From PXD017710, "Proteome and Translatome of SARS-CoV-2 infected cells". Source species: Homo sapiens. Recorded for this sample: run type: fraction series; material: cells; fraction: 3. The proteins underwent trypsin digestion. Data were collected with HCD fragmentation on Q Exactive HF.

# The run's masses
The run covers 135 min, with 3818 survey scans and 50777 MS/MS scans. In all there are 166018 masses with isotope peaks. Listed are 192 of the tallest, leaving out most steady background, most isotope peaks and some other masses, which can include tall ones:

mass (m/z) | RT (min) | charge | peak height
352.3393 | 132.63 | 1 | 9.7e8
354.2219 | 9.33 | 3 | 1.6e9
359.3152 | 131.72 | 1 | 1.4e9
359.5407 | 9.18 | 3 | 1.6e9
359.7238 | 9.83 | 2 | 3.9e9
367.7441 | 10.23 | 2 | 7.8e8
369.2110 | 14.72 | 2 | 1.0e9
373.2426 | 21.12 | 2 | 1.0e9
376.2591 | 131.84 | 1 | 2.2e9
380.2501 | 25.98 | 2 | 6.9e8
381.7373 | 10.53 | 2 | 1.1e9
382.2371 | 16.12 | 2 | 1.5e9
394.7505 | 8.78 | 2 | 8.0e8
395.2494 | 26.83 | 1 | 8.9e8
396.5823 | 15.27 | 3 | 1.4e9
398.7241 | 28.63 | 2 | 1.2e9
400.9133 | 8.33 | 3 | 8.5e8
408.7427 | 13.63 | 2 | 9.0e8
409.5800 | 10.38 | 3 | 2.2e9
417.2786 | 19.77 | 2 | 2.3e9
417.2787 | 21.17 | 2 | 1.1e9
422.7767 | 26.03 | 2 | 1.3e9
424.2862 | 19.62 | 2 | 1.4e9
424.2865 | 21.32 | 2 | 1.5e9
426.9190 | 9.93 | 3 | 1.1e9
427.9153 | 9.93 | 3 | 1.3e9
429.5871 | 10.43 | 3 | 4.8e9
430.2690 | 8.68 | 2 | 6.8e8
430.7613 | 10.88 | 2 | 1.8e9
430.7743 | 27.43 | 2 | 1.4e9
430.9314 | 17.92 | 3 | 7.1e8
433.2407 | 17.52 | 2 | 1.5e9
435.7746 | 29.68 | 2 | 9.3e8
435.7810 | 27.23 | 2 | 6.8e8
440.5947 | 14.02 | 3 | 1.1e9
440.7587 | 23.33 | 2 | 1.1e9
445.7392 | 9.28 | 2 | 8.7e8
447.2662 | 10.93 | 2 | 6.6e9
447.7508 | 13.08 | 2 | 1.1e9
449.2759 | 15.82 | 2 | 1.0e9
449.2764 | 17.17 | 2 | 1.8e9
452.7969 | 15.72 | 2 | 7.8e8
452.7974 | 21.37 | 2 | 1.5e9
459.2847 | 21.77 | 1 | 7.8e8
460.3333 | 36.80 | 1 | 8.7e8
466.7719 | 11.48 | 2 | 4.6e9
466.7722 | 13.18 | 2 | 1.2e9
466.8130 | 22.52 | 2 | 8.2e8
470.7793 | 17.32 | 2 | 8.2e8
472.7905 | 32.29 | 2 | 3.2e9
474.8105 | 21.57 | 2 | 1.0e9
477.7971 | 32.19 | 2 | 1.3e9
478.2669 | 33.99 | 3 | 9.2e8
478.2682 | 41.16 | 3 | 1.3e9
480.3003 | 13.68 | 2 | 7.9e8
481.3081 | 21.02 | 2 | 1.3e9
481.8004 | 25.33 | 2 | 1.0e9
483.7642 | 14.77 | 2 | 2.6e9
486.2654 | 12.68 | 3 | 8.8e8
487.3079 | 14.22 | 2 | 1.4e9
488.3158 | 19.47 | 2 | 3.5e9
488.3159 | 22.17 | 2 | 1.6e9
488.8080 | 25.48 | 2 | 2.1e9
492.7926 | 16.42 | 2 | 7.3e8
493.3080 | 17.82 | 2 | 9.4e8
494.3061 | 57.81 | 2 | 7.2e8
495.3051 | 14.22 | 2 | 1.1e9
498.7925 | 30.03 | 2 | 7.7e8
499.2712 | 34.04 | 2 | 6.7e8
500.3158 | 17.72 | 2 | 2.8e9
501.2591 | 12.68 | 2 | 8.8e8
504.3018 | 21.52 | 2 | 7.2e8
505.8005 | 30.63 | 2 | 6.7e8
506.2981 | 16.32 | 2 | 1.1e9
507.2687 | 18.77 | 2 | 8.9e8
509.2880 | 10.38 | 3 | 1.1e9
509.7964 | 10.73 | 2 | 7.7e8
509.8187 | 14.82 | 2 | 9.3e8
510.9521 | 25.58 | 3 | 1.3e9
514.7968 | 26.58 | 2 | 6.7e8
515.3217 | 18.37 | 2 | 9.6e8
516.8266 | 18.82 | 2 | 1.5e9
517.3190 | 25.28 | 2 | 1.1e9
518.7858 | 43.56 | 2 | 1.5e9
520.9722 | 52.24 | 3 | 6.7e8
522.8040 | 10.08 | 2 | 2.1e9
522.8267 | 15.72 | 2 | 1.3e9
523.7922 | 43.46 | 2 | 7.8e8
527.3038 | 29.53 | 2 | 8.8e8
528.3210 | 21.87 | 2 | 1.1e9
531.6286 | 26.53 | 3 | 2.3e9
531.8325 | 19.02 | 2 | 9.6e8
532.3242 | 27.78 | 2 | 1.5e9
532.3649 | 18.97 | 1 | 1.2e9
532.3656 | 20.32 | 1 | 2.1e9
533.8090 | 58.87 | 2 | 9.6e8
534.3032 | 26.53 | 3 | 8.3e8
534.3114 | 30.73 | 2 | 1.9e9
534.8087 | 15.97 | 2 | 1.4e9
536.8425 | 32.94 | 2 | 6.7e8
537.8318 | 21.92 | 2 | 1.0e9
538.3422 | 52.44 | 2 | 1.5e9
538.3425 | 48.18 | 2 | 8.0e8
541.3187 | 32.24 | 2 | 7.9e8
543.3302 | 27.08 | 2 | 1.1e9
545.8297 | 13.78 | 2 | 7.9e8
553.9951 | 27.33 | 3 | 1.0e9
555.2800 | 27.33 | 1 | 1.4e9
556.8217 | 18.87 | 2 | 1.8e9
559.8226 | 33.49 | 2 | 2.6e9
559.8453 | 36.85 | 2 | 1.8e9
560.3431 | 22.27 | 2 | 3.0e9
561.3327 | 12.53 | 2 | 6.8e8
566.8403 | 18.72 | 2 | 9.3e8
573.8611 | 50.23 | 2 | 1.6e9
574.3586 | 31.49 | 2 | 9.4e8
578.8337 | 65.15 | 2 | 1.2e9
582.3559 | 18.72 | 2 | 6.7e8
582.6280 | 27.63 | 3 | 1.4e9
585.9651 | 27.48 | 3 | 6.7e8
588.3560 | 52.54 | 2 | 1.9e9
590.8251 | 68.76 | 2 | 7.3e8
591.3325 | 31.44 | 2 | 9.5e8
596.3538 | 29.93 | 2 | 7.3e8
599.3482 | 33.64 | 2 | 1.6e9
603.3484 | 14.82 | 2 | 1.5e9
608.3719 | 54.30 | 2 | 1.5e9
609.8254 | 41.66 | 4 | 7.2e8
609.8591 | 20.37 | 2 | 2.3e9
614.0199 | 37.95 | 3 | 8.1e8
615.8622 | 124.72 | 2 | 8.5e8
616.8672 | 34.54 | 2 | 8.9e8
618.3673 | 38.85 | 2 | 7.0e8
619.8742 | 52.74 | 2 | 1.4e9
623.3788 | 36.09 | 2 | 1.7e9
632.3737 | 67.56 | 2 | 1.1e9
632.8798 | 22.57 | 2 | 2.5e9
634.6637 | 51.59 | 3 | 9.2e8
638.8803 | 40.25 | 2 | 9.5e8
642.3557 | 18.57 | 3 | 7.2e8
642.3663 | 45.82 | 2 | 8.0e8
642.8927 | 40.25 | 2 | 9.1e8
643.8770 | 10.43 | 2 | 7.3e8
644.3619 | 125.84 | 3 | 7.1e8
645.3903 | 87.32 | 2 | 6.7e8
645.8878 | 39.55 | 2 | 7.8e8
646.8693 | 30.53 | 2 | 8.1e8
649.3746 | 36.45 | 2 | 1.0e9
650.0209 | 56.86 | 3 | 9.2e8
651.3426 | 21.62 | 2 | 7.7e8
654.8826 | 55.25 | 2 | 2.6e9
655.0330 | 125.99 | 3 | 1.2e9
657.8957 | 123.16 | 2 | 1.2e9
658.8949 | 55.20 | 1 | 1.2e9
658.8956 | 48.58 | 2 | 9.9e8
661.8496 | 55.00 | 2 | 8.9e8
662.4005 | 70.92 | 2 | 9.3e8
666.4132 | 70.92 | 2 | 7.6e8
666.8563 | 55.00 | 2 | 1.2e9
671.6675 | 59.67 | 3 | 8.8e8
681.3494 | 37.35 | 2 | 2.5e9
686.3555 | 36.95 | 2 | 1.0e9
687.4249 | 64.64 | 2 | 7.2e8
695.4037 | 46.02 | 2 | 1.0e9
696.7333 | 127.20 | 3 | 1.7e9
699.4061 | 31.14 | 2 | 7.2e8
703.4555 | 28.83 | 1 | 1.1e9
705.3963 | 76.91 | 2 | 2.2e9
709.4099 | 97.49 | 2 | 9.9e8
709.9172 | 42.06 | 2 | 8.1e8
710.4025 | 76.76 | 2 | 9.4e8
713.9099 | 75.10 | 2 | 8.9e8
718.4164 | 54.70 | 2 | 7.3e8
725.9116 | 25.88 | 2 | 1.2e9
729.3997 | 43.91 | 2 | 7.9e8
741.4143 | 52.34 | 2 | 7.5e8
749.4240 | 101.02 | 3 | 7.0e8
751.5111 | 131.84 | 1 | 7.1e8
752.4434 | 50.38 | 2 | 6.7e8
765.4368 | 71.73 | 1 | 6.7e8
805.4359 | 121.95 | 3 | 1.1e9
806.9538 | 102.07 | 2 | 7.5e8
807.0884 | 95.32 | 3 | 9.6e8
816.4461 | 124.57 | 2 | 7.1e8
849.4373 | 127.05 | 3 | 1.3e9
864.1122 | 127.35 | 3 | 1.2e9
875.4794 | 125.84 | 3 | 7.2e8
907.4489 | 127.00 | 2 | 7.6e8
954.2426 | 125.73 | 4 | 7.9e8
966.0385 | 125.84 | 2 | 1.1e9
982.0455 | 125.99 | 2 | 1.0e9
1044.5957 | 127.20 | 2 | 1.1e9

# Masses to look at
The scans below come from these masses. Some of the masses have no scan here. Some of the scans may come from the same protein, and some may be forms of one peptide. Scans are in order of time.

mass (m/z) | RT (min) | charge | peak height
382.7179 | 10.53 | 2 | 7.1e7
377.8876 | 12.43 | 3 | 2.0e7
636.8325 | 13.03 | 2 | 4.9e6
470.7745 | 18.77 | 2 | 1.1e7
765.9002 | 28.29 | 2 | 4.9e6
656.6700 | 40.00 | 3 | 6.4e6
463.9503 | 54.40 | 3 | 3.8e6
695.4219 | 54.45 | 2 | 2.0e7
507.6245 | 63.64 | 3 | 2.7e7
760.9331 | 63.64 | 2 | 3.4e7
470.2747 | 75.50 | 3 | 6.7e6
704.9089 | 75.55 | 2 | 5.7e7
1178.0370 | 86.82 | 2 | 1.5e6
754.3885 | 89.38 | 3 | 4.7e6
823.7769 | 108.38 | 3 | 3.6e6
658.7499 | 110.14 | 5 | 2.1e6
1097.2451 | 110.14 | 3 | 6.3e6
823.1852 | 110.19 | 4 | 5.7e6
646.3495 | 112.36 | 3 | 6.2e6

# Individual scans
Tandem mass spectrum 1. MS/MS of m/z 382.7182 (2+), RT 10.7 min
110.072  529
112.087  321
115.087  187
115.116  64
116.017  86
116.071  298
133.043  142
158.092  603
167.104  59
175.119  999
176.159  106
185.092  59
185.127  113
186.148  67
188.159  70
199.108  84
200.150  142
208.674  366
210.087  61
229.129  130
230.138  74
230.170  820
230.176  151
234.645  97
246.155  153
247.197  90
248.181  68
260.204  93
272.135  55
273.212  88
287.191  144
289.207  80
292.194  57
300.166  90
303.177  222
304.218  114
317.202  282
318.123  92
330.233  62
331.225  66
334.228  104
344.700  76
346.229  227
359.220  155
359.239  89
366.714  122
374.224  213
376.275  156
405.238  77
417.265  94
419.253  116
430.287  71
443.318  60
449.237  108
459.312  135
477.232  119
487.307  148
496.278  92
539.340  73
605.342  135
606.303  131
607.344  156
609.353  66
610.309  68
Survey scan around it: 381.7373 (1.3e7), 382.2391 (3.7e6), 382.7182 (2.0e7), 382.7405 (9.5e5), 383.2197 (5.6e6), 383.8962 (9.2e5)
Peaks accounted for: nothing assigned
Proposed sequence: no peptide assigned

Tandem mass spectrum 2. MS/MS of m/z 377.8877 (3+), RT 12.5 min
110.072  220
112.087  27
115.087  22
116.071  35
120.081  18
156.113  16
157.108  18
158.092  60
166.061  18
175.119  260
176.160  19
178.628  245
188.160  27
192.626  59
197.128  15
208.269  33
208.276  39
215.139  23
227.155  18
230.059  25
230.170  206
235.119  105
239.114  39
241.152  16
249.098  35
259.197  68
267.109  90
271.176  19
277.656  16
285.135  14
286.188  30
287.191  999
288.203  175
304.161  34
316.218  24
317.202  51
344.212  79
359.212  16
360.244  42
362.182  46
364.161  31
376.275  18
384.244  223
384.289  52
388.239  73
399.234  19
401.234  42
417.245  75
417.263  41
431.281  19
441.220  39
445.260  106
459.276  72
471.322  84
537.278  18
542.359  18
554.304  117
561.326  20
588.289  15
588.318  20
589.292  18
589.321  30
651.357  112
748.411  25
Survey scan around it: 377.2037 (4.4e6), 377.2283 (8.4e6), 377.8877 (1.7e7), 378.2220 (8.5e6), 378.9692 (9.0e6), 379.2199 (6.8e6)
Peaks accounted for:
y1 +R	175.119
y2 +L	288.203
y3 +E	417.245
y4 +H	554.304
y4++	277.656
y5 +P	651.357
y6 +P	748.411
b1 +[TMT6plex]-G	287.191
b2 +P	384.244
y1-H2O	157.108
y1-NH3	158.092
y2-NH3	271.176
y3-H2O	399.234
y4-NH3	537.278
a1	259.197
int(PH)	235.119
int(HE-CO)	239.114
int(HE-H2O)	249.098
int(HE)	267.109
int(PHE)	364.161
imm. H	110.072
imm. R-NH3	112.087
cleaved tag	230.170
Proposed sequence: [TMT6plex]-GPPPHELR
Est. probability: 99%
Competing matches: -
Source protein: Cleavage stimulation factor subunit 2 (CSTF2, P33240)

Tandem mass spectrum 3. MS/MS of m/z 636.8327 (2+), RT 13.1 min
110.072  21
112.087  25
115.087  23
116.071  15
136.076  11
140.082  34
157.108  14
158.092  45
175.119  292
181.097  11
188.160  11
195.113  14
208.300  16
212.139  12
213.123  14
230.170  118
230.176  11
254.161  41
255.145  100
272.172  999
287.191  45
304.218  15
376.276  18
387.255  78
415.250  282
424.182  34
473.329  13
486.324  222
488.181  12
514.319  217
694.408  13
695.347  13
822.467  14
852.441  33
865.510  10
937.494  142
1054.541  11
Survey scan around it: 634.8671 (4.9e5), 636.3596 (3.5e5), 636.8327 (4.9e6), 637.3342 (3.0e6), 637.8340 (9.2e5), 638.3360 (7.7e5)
Peaks accounted for:
y1 +R	175.119
y2 +P	272.172
b1 +[TMT6plex]-G	287.191
b2 +Q	415.250
b3 +V	514.319
y1-H2O	157.108
y1-NH3	158.092
y2-H2O	254.161
y2-NH3	255.145
y6-CH4SO	695.347
b5-CH4SO	694.408
b6-CH4SO	822.467
b7-CH4SO	937.494
a2	387.255
a3	486.324
int(PM[Oxidation]QD)	488.181
imm. R-NH3	112.087
cleaved tag	230.170
Proposed sequence: [TMT6plex]-GQVPM[Oxidation]QDPR
Est. probability: 99%
Competing matches: -
Source protein: Cleavage stimulation factor subunit 2 (CSTF2, P33240)

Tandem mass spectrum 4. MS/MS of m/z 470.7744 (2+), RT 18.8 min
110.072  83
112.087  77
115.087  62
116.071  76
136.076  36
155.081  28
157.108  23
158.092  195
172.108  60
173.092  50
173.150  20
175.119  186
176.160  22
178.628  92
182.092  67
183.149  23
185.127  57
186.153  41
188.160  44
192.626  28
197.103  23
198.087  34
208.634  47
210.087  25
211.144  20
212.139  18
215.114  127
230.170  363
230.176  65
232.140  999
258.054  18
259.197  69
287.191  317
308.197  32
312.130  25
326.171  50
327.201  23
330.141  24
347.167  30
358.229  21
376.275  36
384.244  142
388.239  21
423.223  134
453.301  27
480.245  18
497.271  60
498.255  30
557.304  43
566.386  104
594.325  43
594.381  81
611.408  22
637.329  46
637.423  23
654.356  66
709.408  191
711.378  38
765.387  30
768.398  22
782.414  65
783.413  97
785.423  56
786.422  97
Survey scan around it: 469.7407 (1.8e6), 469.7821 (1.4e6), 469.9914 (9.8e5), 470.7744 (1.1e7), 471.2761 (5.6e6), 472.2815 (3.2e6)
Peaks accounted for:
y1 +R	175.119
y2 +G	232.140
y3 +D	347.167
y5 +PL	557.304
y6 +P	654.356
b1 +[TMT6plex]-G	287.191
b2 +P	384.244
b4 +PL	594.381
b5 +D	709.408
y1-H2O	157.108
y1-NH3	158.092
y2-NH3	215.114
y3-NH3	330.141
y6-NH3	637.329
a1	259.197
a3	453.301
a4	566.386
int(PL-CO)	183.149
int(PL)	211.144
int(PPL)	308.197
int(PLD)	326.171
int(PPLD)	423.223
int(PPLDG)	480.245
imm. R-NH3	112.087
cleaved tag	230.170
Proposed sequence: [TMT6plex]-GPPLDGR
Est. probability: 99%
Competing matches: -
Source protein: Cleavage stimulation factor subunit 2 (CSTF2, P33240)

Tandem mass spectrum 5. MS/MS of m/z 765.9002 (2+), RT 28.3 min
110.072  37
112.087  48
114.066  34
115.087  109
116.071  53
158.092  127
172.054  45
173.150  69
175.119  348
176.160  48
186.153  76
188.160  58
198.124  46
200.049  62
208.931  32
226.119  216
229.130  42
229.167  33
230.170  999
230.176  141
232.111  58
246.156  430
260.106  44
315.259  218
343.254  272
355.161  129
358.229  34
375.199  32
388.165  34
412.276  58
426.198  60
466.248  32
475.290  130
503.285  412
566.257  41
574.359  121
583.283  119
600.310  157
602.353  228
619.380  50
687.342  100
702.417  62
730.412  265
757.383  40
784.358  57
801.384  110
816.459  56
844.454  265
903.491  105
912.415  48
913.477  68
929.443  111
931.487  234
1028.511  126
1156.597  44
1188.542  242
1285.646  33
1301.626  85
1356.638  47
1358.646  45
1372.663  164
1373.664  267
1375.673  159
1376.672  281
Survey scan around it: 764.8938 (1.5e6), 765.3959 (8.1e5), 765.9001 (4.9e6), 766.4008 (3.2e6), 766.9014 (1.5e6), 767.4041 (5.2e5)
Peaks accounted for:
y1 +R	175.119
y2 +A	246.156
y3 +E	375.199
y5 +PQ	600.310
y6 +S	687.342
y7 +N	801.384
y8 +Q	929.443
y9 +V	1028.511
y10 +C[Carbamidomethyl]	1188.542
b1 +[TMT6plex]-L	343.254
b2 +C[Carbamidomethyl]	503.285
b3 +V	602.353
b4 +Q	730.412
b5 +N	844.454
b6 +S	931.487
b8 +PQ	1156.597
b9 +E	1285.646
y1-NH3	158.092
y2-NH3	229.130
y5-NH3	583.283
y7-NH3	784.358
y8-NH3	912.415
b6-H2O	913.477
a1	315.259
a2	475.290
a3	574.359
a4	702.417
a5	816.459
a6	903.491
precursor-NH3++	757.383
int(PQ-CO)	198.124
int(PQ)	226.119
int(C[Carbamidomethyl]V-CO)	232.111
int(C[Carbamidomethyl]V)	260.106
int(PQE)	355.161
int(C[Carbamidomethyl]VQ)	388.165
int(PQEA)	426.198
imm. R-NH3	112.087
cleaved tag	230.170
Proposed sequence: [TMT6plex]-LC[Carbamidomethyl]VQNSPQEAR
Est. probability: 99%
Competing matches: -
Source protein: Cleavage stimulation factor subunit 2 (CSTF2, P33240)

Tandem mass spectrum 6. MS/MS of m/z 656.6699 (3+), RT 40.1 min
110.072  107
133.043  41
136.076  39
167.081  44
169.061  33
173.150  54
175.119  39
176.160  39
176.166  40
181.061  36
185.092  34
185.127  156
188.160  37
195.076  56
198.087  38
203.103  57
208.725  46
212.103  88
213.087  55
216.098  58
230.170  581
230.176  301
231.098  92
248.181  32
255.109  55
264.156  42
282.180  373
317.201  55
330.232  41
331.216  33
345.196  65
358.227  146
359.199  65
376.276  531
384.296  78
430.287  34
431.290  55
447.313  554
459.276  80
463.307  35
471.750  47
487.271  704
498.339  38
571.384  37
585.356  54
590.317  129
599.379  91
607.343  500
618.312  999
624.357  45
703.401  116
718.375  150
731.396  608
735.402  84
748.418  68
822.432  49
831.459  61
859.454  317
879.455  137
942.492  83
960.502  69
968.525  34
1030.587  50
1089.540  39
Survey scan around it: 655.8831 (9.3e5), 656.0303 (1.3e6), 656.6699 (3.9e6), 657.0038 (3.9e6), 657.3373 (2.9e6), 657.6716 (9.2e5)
Peaks accounted for:
y1 +K[TMT6plex]	376.276
y2 +A	447.313
y3 +C[Carbamidomethyl]	607.343
y4 +Q	735.402
y5 +S	822.432
y6 +G	879.455
b1 +[TMT6plex]-Q	358.227
b2 +E	487.271
b3 +M	618.312
b4 +L	731.396
b5 +Q	859.454
b6 +T	960.502
b7 +E	1089.540
y2-NH3	430.287
y4-NH3	718.375
b6-H2O	942.492
a1	330.232
a2	459.276
a3	590.317
a4	703.401
a5	831.459
int(SQ-H2O)	198.087
int(TE-CO)	203.103
int(TE-H2O)	213.087
int(SQ)	216.098
int(TE)	231.098
imm. C(cam)	133.043
cleaved tag	230.170
Proposed sequence: [TMT6plex]-QEMLQTEGSQC[Carbamidomethyl]AK[TMT6plex]
Est. probability: 99%
Competing matches: -
Source protein: V-type proton ATPase subunit H (ATP6V1H, Q9UI12)

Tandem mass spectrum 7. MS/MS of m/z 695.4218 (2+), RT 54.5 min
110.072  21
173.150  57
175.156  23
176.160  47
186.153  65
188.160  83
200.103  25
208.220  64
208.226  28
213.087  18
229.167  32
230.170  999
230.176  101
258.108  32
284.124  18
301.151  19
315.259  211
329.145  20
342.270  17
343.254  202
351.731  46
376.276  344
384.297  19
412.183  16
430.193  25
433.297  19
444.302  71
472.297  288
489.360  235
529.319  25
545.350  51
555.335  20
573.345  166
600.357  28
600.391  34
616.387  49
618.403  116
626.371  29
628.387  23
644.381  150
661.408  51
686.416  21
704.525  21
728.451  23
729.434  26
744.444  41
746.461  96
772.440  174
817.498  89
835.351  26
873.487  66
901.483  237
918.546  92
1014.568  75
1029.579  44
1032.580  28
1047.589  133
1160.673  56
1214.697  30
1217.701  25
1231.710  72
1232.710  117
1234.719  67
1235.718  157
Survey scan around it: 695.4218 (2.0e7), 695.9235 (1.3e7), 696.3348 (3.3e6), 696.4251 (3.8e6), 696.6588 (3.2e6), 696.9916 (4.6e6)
Peaks accounted for:
y1 +K[TMT6plex]	376.276
y2 +L	489.360
y3 +E	618.403
y4 +Q	746.461
y5 +A	817.498
y6 +T	918.546
y7 +E	1047.589
b1 +[TMT6plex]-I	343.254
b2 +E	472.297
b3 +T	573.345
b4 +A	644.381
b5 +Q	772.440
b6 +E	901.483
b7 +L	1014.568
y3-H2O	600.391
y4-H2O	728.451
y4-NH3	729.434
y7-H2O	1029.579
b3-H2O	555.335
b4-H2O	626.371
a1	315.259
a2	444.302
a3	545.350
a4	616.387
a5	744.444
a6	873.487
precursor-H2O++	686.416
int(AQ)	200.103
int(QE)	258.108
int(TAQ)	301.151
int(AQE)	329.145
int(ETAQ)	430.193
cleaved tag	230.170
Proposed sequence: [TMT6plex]-IETAQELK[TMT6plex]
Est. probability: 99%
Competing matches: -
Source protein: Nucleoporin p58/p45 (NUP58, Q9BVL2)

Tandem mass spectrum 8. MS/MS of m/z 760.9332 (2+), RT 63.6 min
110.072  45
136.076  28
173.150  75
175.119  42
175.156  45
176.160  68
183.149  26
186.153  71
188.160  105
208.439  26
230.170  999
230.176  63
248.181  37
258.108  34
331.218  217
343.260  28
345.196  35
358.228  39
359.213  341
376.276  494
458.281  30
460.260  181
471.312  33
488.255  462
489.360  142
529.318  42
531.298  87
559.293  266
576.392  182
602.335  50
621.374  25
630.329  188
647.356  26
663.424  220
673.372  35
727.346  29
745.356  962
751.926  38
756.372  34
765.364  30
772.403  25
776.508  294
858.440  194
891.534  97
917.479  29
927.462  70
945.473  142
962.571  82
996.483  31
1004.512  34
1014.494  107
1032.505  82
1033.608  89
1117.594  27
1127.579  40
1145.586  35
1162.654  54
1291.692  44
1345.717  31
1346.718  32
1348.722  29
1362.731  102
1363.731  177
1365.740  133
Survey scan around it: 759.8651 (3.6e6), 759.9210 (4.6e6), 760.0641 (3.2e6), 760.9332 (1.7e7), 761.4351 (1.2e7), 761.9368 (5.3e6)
Peaks accounted for:
y1 +K[TMT6plex]	376.276
y2 +L	489.360
y3 +S	576.392
y4 +S	663.424
y5 +L	776.508
y6 +D	891.534
y7 +A	962.571
y8 +A	1033.608
y9 +E	1162.654
b1 +[TMT6plex]-E	359.213
b2 +E	488.255
b3 +A	559.293
b4 +A	630.329
b5 +D	745.356
b6 +L	858.440
b7 +S	945.473
b8 +S	1032.505
b9 +L	1145.586
b5-H2O	727.346
b7-H2O	927.462
b8-H2O	1014.494
b9-H2O	1127.579
a1	331.218
a2	460.260
a3	531.298
a4	602.335
a7	917.479
a8	1004.512
a9	1117.594
precursor-H2O++	751.926
int(AAD)	258.108
cleaved tag	230.170
Proposed sequence: [TMT6plex]-EEAADLSSLK[TMT6plex]
Est. probability: 99%
Competing matches: -
Source protein: Peroxiredoxin-like 2A (PRXL2A, Q9BRX8)

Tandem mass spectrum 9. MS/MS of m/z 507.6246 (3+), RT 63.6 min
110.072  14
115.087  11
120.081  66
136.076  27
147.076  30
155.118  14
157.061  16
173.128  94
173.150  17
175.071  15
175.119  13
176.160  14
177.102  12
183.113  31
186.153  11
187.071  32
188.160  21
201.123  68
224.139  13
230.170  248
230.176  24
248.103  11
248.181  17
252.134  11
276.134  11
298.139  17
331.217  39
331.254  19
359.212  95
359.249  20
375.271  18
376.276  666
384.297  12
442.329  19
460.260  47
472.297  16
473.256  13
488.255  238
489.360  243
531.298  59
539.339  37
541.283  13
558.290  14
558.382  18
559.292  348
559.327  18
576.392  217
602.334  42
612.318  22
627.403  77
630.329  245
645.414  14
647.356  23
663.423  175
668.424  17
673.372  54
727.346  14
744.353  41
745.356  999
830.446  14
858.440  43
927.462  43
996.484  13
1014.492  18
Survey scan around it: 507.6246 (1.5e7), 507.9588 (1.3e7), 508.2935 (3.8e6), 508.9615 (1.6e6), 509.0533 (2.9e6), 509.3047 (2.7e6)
Same neutral mass as scan 8, at another charge and at about the same time. Shared peaks include that scan's b3, b4, b5, b6, y1, y2, y3 and y4.
Peaks accounted for:
y1 +K[TMT6plex]	376.276
y2 +L	489.360
y3 +S	576.392
y4 +S	663.423
b1 +[TMT6plex]-E	359.212
b2 +E	488.255
b3 +A	559.292
b4 +A	630.329
b5 +D	745.356
b6 +L	858.440
y1-NH3	359.249
y3-H2O	558.382
y4-H2O	645.414
b3-H2O	541.283
b4-H2O	612.318
b5-H2O	727.346
b7-H2O	927.462
b8-H2O	1014.492
a1	331.217
a2	460.260
a3	531.298
a4	602.334
a6	830.446
int(SS-CO)	147.076
int(SS-H2O)	157.061
int(LS-CO)	173.128
int(SS)	175.071
int(LS-H2O)	183.113
int(AD)	187.071
int(LS)	201.123
cleaved tag	230.170
Proposed sequence: [TMT6plex]-EEAADLSSLK[TMT6plex]
Est. probability: 99%
Competing matches: -
Source protein: Peroxiredoxin-like 2A (PRXL2A, Q9BRX8)

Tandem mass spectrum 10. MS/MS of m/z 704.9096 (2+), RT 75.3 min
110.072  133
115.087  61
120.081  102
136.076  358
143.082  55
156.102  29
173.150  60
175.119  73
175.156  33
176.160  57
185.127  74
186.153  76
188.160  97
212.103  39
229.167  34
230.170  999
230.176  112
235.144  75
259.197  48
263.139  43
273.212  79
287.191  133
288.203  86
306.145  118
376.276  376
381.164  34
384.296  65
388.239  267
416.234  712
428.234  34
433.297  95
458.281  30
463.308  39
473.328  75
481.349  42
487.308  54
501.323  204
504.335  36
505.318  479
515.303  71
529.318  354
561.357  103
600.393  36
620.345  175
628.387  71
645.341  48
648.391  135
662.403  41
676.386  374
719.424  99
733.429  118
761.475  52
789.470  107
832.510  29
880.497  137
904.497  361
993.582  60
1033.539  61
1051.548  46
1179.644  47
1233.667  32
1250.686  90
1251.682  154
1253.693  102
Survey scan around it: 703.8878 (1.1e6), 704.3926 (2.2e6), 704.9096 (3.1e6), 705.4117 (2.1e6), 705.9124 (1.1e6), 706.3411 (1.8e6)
Peaks accounted for:
y1 +K[TMT6plex]	376.276
y2 +E	505.318
y3 +D	620.345
y4 +L	733.429
y5 +F	880.497
y6 +I	993.582
b1 +[TMT6plex]-G	287.191
b2 +E	416.234
b3 +I	529.318
b4 +F	676.386
b5 +L	789.470
b6 +D	904.497
b7 +E	1033.539
y2-H2O	487.308
a1	259.197
a2	388.239
a3	501.323
a4	648.391
a5	761.475
imm. F	120.081
cleaved tag	230.170
Proposed sequence: [TMT6plex]-GEIFLDEK[TMT6plex]
Est. probability: 99%
Competing matches: -
Source protein: Peroxiredoxin-like 2A (PRXL2A, Q9BRX8)

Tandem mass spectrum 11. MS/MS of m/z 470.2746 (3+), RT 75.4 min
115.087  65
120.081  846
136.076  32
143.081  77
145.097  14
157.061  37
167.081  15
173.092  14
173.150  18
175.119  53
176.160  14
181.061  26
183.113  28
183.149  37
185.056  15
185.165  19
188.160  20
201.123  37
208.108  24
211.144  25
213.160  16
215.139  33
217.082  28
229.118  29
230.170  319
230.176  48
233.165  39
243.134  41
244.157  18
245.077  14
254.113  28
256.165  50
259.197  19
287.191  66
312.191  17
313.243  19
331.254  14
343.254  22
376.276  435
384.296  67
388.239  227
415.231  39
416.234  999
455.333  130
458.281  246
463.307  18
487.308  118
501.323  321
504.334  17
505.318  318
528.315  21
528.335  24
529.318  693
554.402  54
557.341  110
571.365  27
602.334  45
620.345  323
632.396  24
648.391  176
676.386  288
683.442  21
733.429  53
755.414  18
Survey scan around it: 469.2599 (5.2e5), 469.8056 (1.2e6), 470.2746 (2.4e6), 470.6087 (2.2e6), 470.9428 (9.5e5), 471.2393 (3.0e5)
The same neutral mass as scan 10, in a different charge state and at about the same time. The peaks in common include scan 10's b1, b2, b3, b4, y1, y2, y3 and y4.
Peaks accounted for:
y1 +K[TMT6plex]	376.276
y2 +E	505.318
y3 +D	620.345
y4 +L	733.429
b1 +[TMT6plex]-G	287.191
b2 +E	416.234
b3 +I	529.318
b4 +F	676.386
y2-H2O	487.308
y2-H2O++	244.157
y3-H2O	602.334
a1	259.197
a2	388.239
a3	501.323
a4	648.391
int(LD-CO)	201.123
int(EI-CO)	215.139
int(DE-CO)	217.082
int(LD)	229.118
int(EI)	243.134
int(DE)	245.077
imm. F	120.081
cleaved tag	230.170
Proposed sequence: [TMT6plex]-GEIFLDEK[TMT6plex]
Est. probability: 99%
Competing matches: -
Source protein: Peroxiredoxin-like 2A (PRXL2A, Q9BRX8)

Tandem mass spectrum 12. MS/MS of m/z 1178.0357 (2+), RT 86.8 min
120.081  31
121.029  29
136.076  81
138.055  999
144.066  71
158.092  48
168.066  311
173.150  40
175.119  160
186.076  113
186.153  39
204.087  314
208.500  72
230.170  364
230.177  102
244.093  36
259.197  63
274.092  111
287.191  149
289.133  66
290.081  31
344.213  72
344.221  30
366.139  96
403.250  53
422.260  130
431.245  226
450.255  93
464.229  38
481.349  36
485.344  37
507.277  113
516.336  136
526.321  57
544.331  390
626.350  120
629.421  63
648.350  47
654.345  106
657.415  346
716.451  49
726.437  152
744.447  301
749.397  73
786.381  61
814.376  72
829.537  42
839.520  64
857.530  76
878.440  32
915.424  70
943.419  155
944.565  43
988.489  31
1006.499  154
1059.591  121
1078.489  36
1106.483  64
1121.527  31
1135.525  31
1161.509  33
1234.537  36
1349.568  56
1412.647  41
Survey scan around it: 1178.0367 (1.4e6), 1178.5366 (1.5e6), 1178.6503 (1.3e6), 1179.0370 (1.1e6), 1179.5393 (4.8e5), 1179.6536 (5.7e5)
Peaks accounted for:
y1 +R	175.119
y4 +SAM	464.229
y6 +AL	648.350
y7 +T	749.397
y8 +E	878.440
y9 +Q	1006.499
y10 +D	1121.527
y12 +YQ	1412.647
b1 +[TMT6plex]-G	287.191
b2 +Y	450.255
b3 +G	507.277
b4 +F	654.345
b5 +C[Carbamidomethyl]	814.376
b6 +E	943.419
b7 +Y	1106.483
b8 +Q	1234.537
b9 +D	1349.568
y1-NH3	158.092
y2-NH3	289.133
y9-H2O	988.489
a1	259.197
a2	422.260
a4	626.350
a5	786.381
a6	915.424
a7	1078.489
imm. F	120.081
imm. Y	136.076
cleaved tag	230.170
Proposed sequence: [TMT6plex]-GYGFC[Carbamidomethyl]EYQDQETALSAMR
Est. probability: 99%
Competing matches: -
Source protein: Cleavage stimulation factor subunit 2 (CSTF2, P33240) (or a close relative)

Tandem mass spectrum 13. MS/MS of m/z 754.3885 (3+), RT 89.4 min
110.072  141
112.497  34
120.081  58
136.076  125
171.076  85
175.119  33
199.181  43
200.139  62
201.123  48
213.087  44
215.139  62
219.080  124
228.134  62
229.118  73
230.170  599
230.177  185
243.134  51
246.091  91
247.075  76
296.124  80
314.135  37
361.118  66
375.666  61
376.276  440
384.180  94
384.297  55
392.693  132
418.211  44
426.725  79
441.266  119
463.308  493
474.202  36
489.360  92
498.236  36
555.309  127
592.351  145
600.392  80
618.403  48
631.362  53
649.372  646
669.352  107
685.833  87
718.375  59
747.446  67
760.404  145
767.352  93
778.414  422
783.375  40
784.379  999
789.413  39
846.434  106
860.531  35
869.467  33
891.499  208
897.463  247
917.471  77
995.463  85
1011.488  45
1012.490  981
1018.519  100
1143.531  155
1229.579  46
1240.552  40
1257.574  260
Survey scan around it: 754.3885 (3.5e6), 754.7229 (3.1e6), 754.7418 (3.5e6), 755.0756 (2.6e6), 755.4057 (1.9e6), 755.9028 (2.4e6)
Peaks accounted for:
y1 +K[TMT6plex]	376.276
y2 +S	463.308
y3 +E	592.351
y4 +G	649.372
y5 +E	778.414
y6 +L	891.499
b2 +[TMT6plex]-PN	441.266
b3 +N	555.309
b4 +N	669.352
b5 +D	784.379
b6 +I	897.463
b7 +D	1012.490
b8 +M	1143.531
b9 +N	1257.574
y4-H2O	631.362
y5-H2O	760.404
b5-NH3	767.352
b7-NH3	995.463
b9-NH3	1240.552
a6	869.467
a9	1229.579
int(NL-CO)	200.139
int(DI-CO)	201.123
int(LE-CO)	215.139
int(DM-CO)	219.080
int(NL)	228.134
int(DI)	229.118
int(LE)	243.134
int(MN)	246.091
int(DM)	247.075
int(DMN)	361.118
int(IDMN)	474.202
cleaved tag	230.170
Proposed sequence: [TMT6plex]-PNNNDIDMNLLEGESK[TMT6plex]
Est. probability: 99%
Competing matches: -
Source protein: Plastin-1 (PLS1, Q14651)

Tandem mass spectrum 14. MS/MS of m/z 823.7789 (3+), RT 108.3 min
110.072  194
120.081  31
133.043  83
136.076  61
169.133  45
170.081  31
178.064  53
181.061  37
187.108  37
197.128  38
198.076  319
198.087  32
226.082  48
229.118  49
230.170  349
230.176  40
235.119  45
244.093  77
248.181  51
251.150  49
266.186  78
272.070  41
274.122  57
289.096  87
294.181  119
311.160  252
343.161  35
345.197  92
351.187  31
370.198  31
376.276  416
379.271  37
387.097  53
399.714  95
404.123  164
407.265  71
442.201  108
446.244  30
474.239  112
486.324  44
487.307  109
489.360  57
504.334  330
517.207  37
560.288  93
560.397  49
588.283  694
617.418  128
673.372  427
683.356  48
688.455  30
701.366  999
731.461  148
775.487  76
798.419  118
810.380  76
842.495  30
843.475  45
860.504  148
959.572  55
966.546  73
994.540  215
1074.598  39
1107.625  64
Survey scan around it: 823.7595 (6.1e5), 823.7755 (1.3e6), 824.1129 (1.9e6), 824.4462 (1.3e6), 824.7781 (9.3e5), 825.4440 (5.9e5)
Peaks accounted for:
y1 +K[TMT6plex]	376.276
y2 +Q	504.334
y3 +L	617.418
y4 +N	731.461
y5 +E	860.504
y6 +V	959.572
y7 +D	1074.598
b1 +[TMT6plex]-D	345.197
b2 +E	474.239
b3 +N	588.283
b4 +L	701.366
b5 +P	798.419
b7 +PV	994.540
b8 +I	1107.625
y2-H2O	486.324
y2-NH3	487.307
y5-H2O	842.495
y5-NH3	843.475
b4-H2O	683.356
a2	446.244
a3	560.288
a4	673.372
a7	966.546
int(PV-CO)	169.133
int(PV)	197.128
int(EN-H2O)	226.082
int(VE)	229.118
int(EN)	244.093
int(IC[Carbamidomethyl])	274.122
int(C[Carbamidomethyl]Q)	289.096
int(PPV)	294.181
int(QDV)	343.161
int(C[Carbamidomethyl]QD)	404.123
int(LPPV)	407.265
int(IC[Carbamidomethyl]QD)	517.207
imm. C(cam)	133.043
cleaved tag	230.170
Proposed sequence: [TMT6plex]-DENLPPVIC[Carbamidomethyl]QDVENLQK[TMT6plex]
Est. probability: 90%
Competing matches: -
Source protein: Nucleoporin p58/p45 (NUP58, Q9BVL2)

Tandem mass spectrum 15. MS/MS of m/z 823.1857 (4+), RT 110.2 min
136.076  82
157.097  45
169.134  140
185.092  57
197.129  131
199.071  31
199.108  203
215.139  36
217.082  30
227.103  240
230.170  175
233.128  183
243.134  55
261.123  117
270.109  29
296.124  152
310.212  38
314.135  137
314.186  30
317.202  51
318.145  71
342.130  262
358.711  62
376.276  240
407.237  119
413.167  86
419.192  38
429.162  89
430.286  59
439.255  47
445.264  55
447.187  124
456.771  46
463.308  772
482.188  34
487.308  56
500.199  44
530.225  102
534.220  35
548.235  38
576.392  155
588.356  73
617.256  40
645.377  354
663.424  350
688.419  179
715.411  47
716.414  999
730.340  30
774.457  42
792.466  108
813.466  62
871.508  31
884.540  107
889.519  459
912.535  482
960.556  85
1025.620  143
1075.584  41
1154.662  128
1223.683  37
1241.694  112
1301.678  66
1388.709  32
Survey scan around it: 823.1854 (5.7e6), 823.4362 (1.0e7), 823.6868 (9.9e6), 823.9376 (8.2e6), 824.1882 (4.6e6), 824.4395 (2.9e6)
Peaks accounted for:
y1 +K[TMT6plex]	376.276
y2 +S	463.308
y3 +I	576.392
y4 +S	663.424
y5 +E	792.466
y6 +P	889.519
y6++	445.264
y7 +A	960.556
y8 +D	1075.584
y10 +PE	1301.678
y11 +S	1388.709
b1 +[TMT6plex]-S	317.202
b2 +L	430.286
b3 +G	487.308
b4 +T	588.356
b5 +G	645.377
b6 +A	716.414
b7 +P	813.466
b8 +V	912.535
b9 +I	1025.620
b10 +E	1154.662
b11 +S	1241.694
y5-H2O	774.457
y6-H2O	871.508
b11-H2O	1223.683
a6	688.419
a8	884.540
int(SP-CO)	157.097
int(PV-CO)	169.134
int(SP)	185.092
int(PV)	197.129
int(ES-H2O)	199.071
int(PE-CO)	199.108
int(TI)	215.139
int(ES)	217.082
int(PE)	227.103
int(PY-CO)	233.128
int(IE)	243.134
int(PY)	261.123
int(ESP-H2O)	296.124
int(PVI)	310.212
int(ESP)	314.135
int(PYG)	318.145
int(PED)	342.130
int(PEDA)	413.167
int(SPED)	429.162
int(PVIE)	439.255
int(PYGE)	447.187
int(PYGET)	548.235
imm. Y	136.076
cleaved tag	230.170
Proposed sequence: [TMT6plex]-SLGTGAPVIESPYGETISPEDAPESISK[TMT6plex]
Est. probability: 99%
Competing matches: -
Source protein: Cleavage stimulation factor subunit 2 (CSTF2, P33240)

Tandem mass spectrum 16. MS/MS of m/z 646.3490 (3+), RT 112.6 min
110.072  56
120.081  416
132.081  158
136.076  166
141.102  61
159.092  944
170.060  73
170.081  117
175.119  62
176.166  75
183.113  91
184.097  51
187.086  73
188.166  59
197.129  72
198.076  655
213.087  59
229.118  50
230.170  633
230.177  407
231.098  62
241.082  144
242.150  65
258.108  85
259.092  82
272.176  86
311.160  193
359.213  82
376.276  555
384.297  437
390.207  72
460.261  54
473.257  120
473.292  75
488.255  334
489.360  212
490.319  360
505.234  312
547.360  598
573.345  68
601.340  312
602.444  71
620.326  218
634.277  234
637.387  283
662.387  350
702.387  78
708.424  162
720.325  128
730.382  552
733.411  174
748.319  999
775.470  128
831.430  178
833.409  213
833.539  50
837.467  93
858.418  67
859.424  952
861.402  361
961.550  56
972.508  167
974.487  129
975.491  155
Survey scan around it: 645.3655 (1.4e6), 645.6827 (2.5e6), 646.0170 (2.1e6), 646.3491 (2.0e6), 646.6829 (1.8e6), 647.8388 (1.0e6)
Peaks accounted for:
y1 +K[TMT6plex]	376.276
y2 +N	490.319
y3 +F	637.387
y4 +A	708.424
y5 +E	837.467
b1 +[TMT6plex]-E	359.213
b2 +E	488.255
b3 +L	601.340
b4 +E	730.382
b5 +E	859.424
b6 +L	972.508
y2-NH3	473.292
a2	460.261
a3	573.345
a4	702.387
a5	831.430
imm. F	120.081
cleaved tag	230.170
Proposed sequence: [TMT6plex]-EELEELQEAFNK[TMT6plex]
Est. probability: 99%
Competing matches: -
Source protein: Plastin-1 (PLS1, Q14651)

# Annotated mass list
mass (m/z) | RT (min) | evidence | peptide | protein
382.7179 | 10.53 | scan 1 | not assigned | -
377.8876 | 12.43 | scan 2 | [TMT6plex]-GPPPHELR | CSTF2
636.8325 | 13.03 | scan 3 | [TMT6plex]-GQVPM[Oxidation]QDPR | CSTF2
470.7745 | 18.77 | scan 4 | [TMT6plex]-GPPLDGR | CSTF2
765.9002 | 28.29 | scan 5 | [TMT6plex]-LC[Carbamidomethyl]VQNSPQEAR | CSTF2
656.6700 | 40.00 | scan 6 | [TMT6plex]-QEMLQTEGSQC[Carbamidomethyl]AK[TMT6plex] | ATP6V1H
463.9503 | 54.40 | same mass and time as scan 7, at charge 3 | [TMT6plex]-IETAQELK[TMT6plex] | NUP58
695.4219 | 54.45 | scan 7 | [TMT6plex]-IETAQELK[TMT6plex] | NUP58
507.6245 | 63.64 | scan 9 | [TMT6plex]-EEAADLSSLK[TMT6plex] | PRXL2A
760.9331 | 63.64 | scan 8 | [TMT6plex]-EEAADLSSLK[TMT6plex] | PRXL2A
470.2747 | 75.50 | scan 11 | [TMT6plex]-GEIFLDEK[TMT6plex] | PRXL2A
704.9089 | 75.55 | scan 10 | [TMT6plex]-GEIFLDEK[TMT6plex] | PRXL2A
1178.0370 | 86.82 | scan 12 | [TMT6plex]-GYGFC[Carbamidomethyl]EYQDQETALSAMR | CSTF2 (or a close relative)
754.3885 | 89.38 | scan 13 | [TMT6plex]-PNNNDIDMNLLEGESK[TMT6plex] | PLS1
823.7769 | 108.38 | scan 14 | [TMT6plex]-DENLPPVIC[Carbamidomethyl]QDVENLQK[TMT6plex] | NUP58
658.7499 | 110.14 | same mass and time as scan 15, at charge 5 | [TMT6plex]-SLGTGAPVIESPYGETISPEDAPESISK[TMT6plex] | CSTF2
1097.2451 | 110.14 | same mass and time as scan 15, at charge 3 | [TMT6plex]-SLGTGAPVIESPYGETISPEDAPESISK[TMT6plex] | CSTF2
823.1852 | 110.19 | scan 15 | [TMT6plex]-SLGTGAPVIESPYGETISPEDAPESISK[TMT6plex] | CSTF2
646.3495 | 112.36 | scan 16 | [TMT6plex]-EELEELQEAFNK[TMT6plex] | PLS1

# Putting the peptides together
- Scans 2, 3, 4, 5, 12 and 15: 6 peptides of Cleavage stimulation factor subunit 2 (CSTF2, P33240). These scans cover residues 58-75, 103-130, 149-159, 295-303, 366-373 and 396-402 of its 577 residues. 1 of the peptides could also come from a close relative.
- Scans 7 and 14: 2 peptides of Nucleoporin p58/p45 (NUP58, Q9BVL2). These scans cover residues 244-260 and 313-320 of its 599 residues.
- Scans 8, 9, 10 and 11: 2 peptides of Peroxiredoxin-like 2A (PRXL2A, Q9BRX8). These scans cover residues 90-99 and 130-137 of its 229 residues.
- Scans 13 and 16: 2 peptides of Plastin-1 (PLS1, Q14651). These scans cover residues 11-22 and 381-396 of its 629 residues.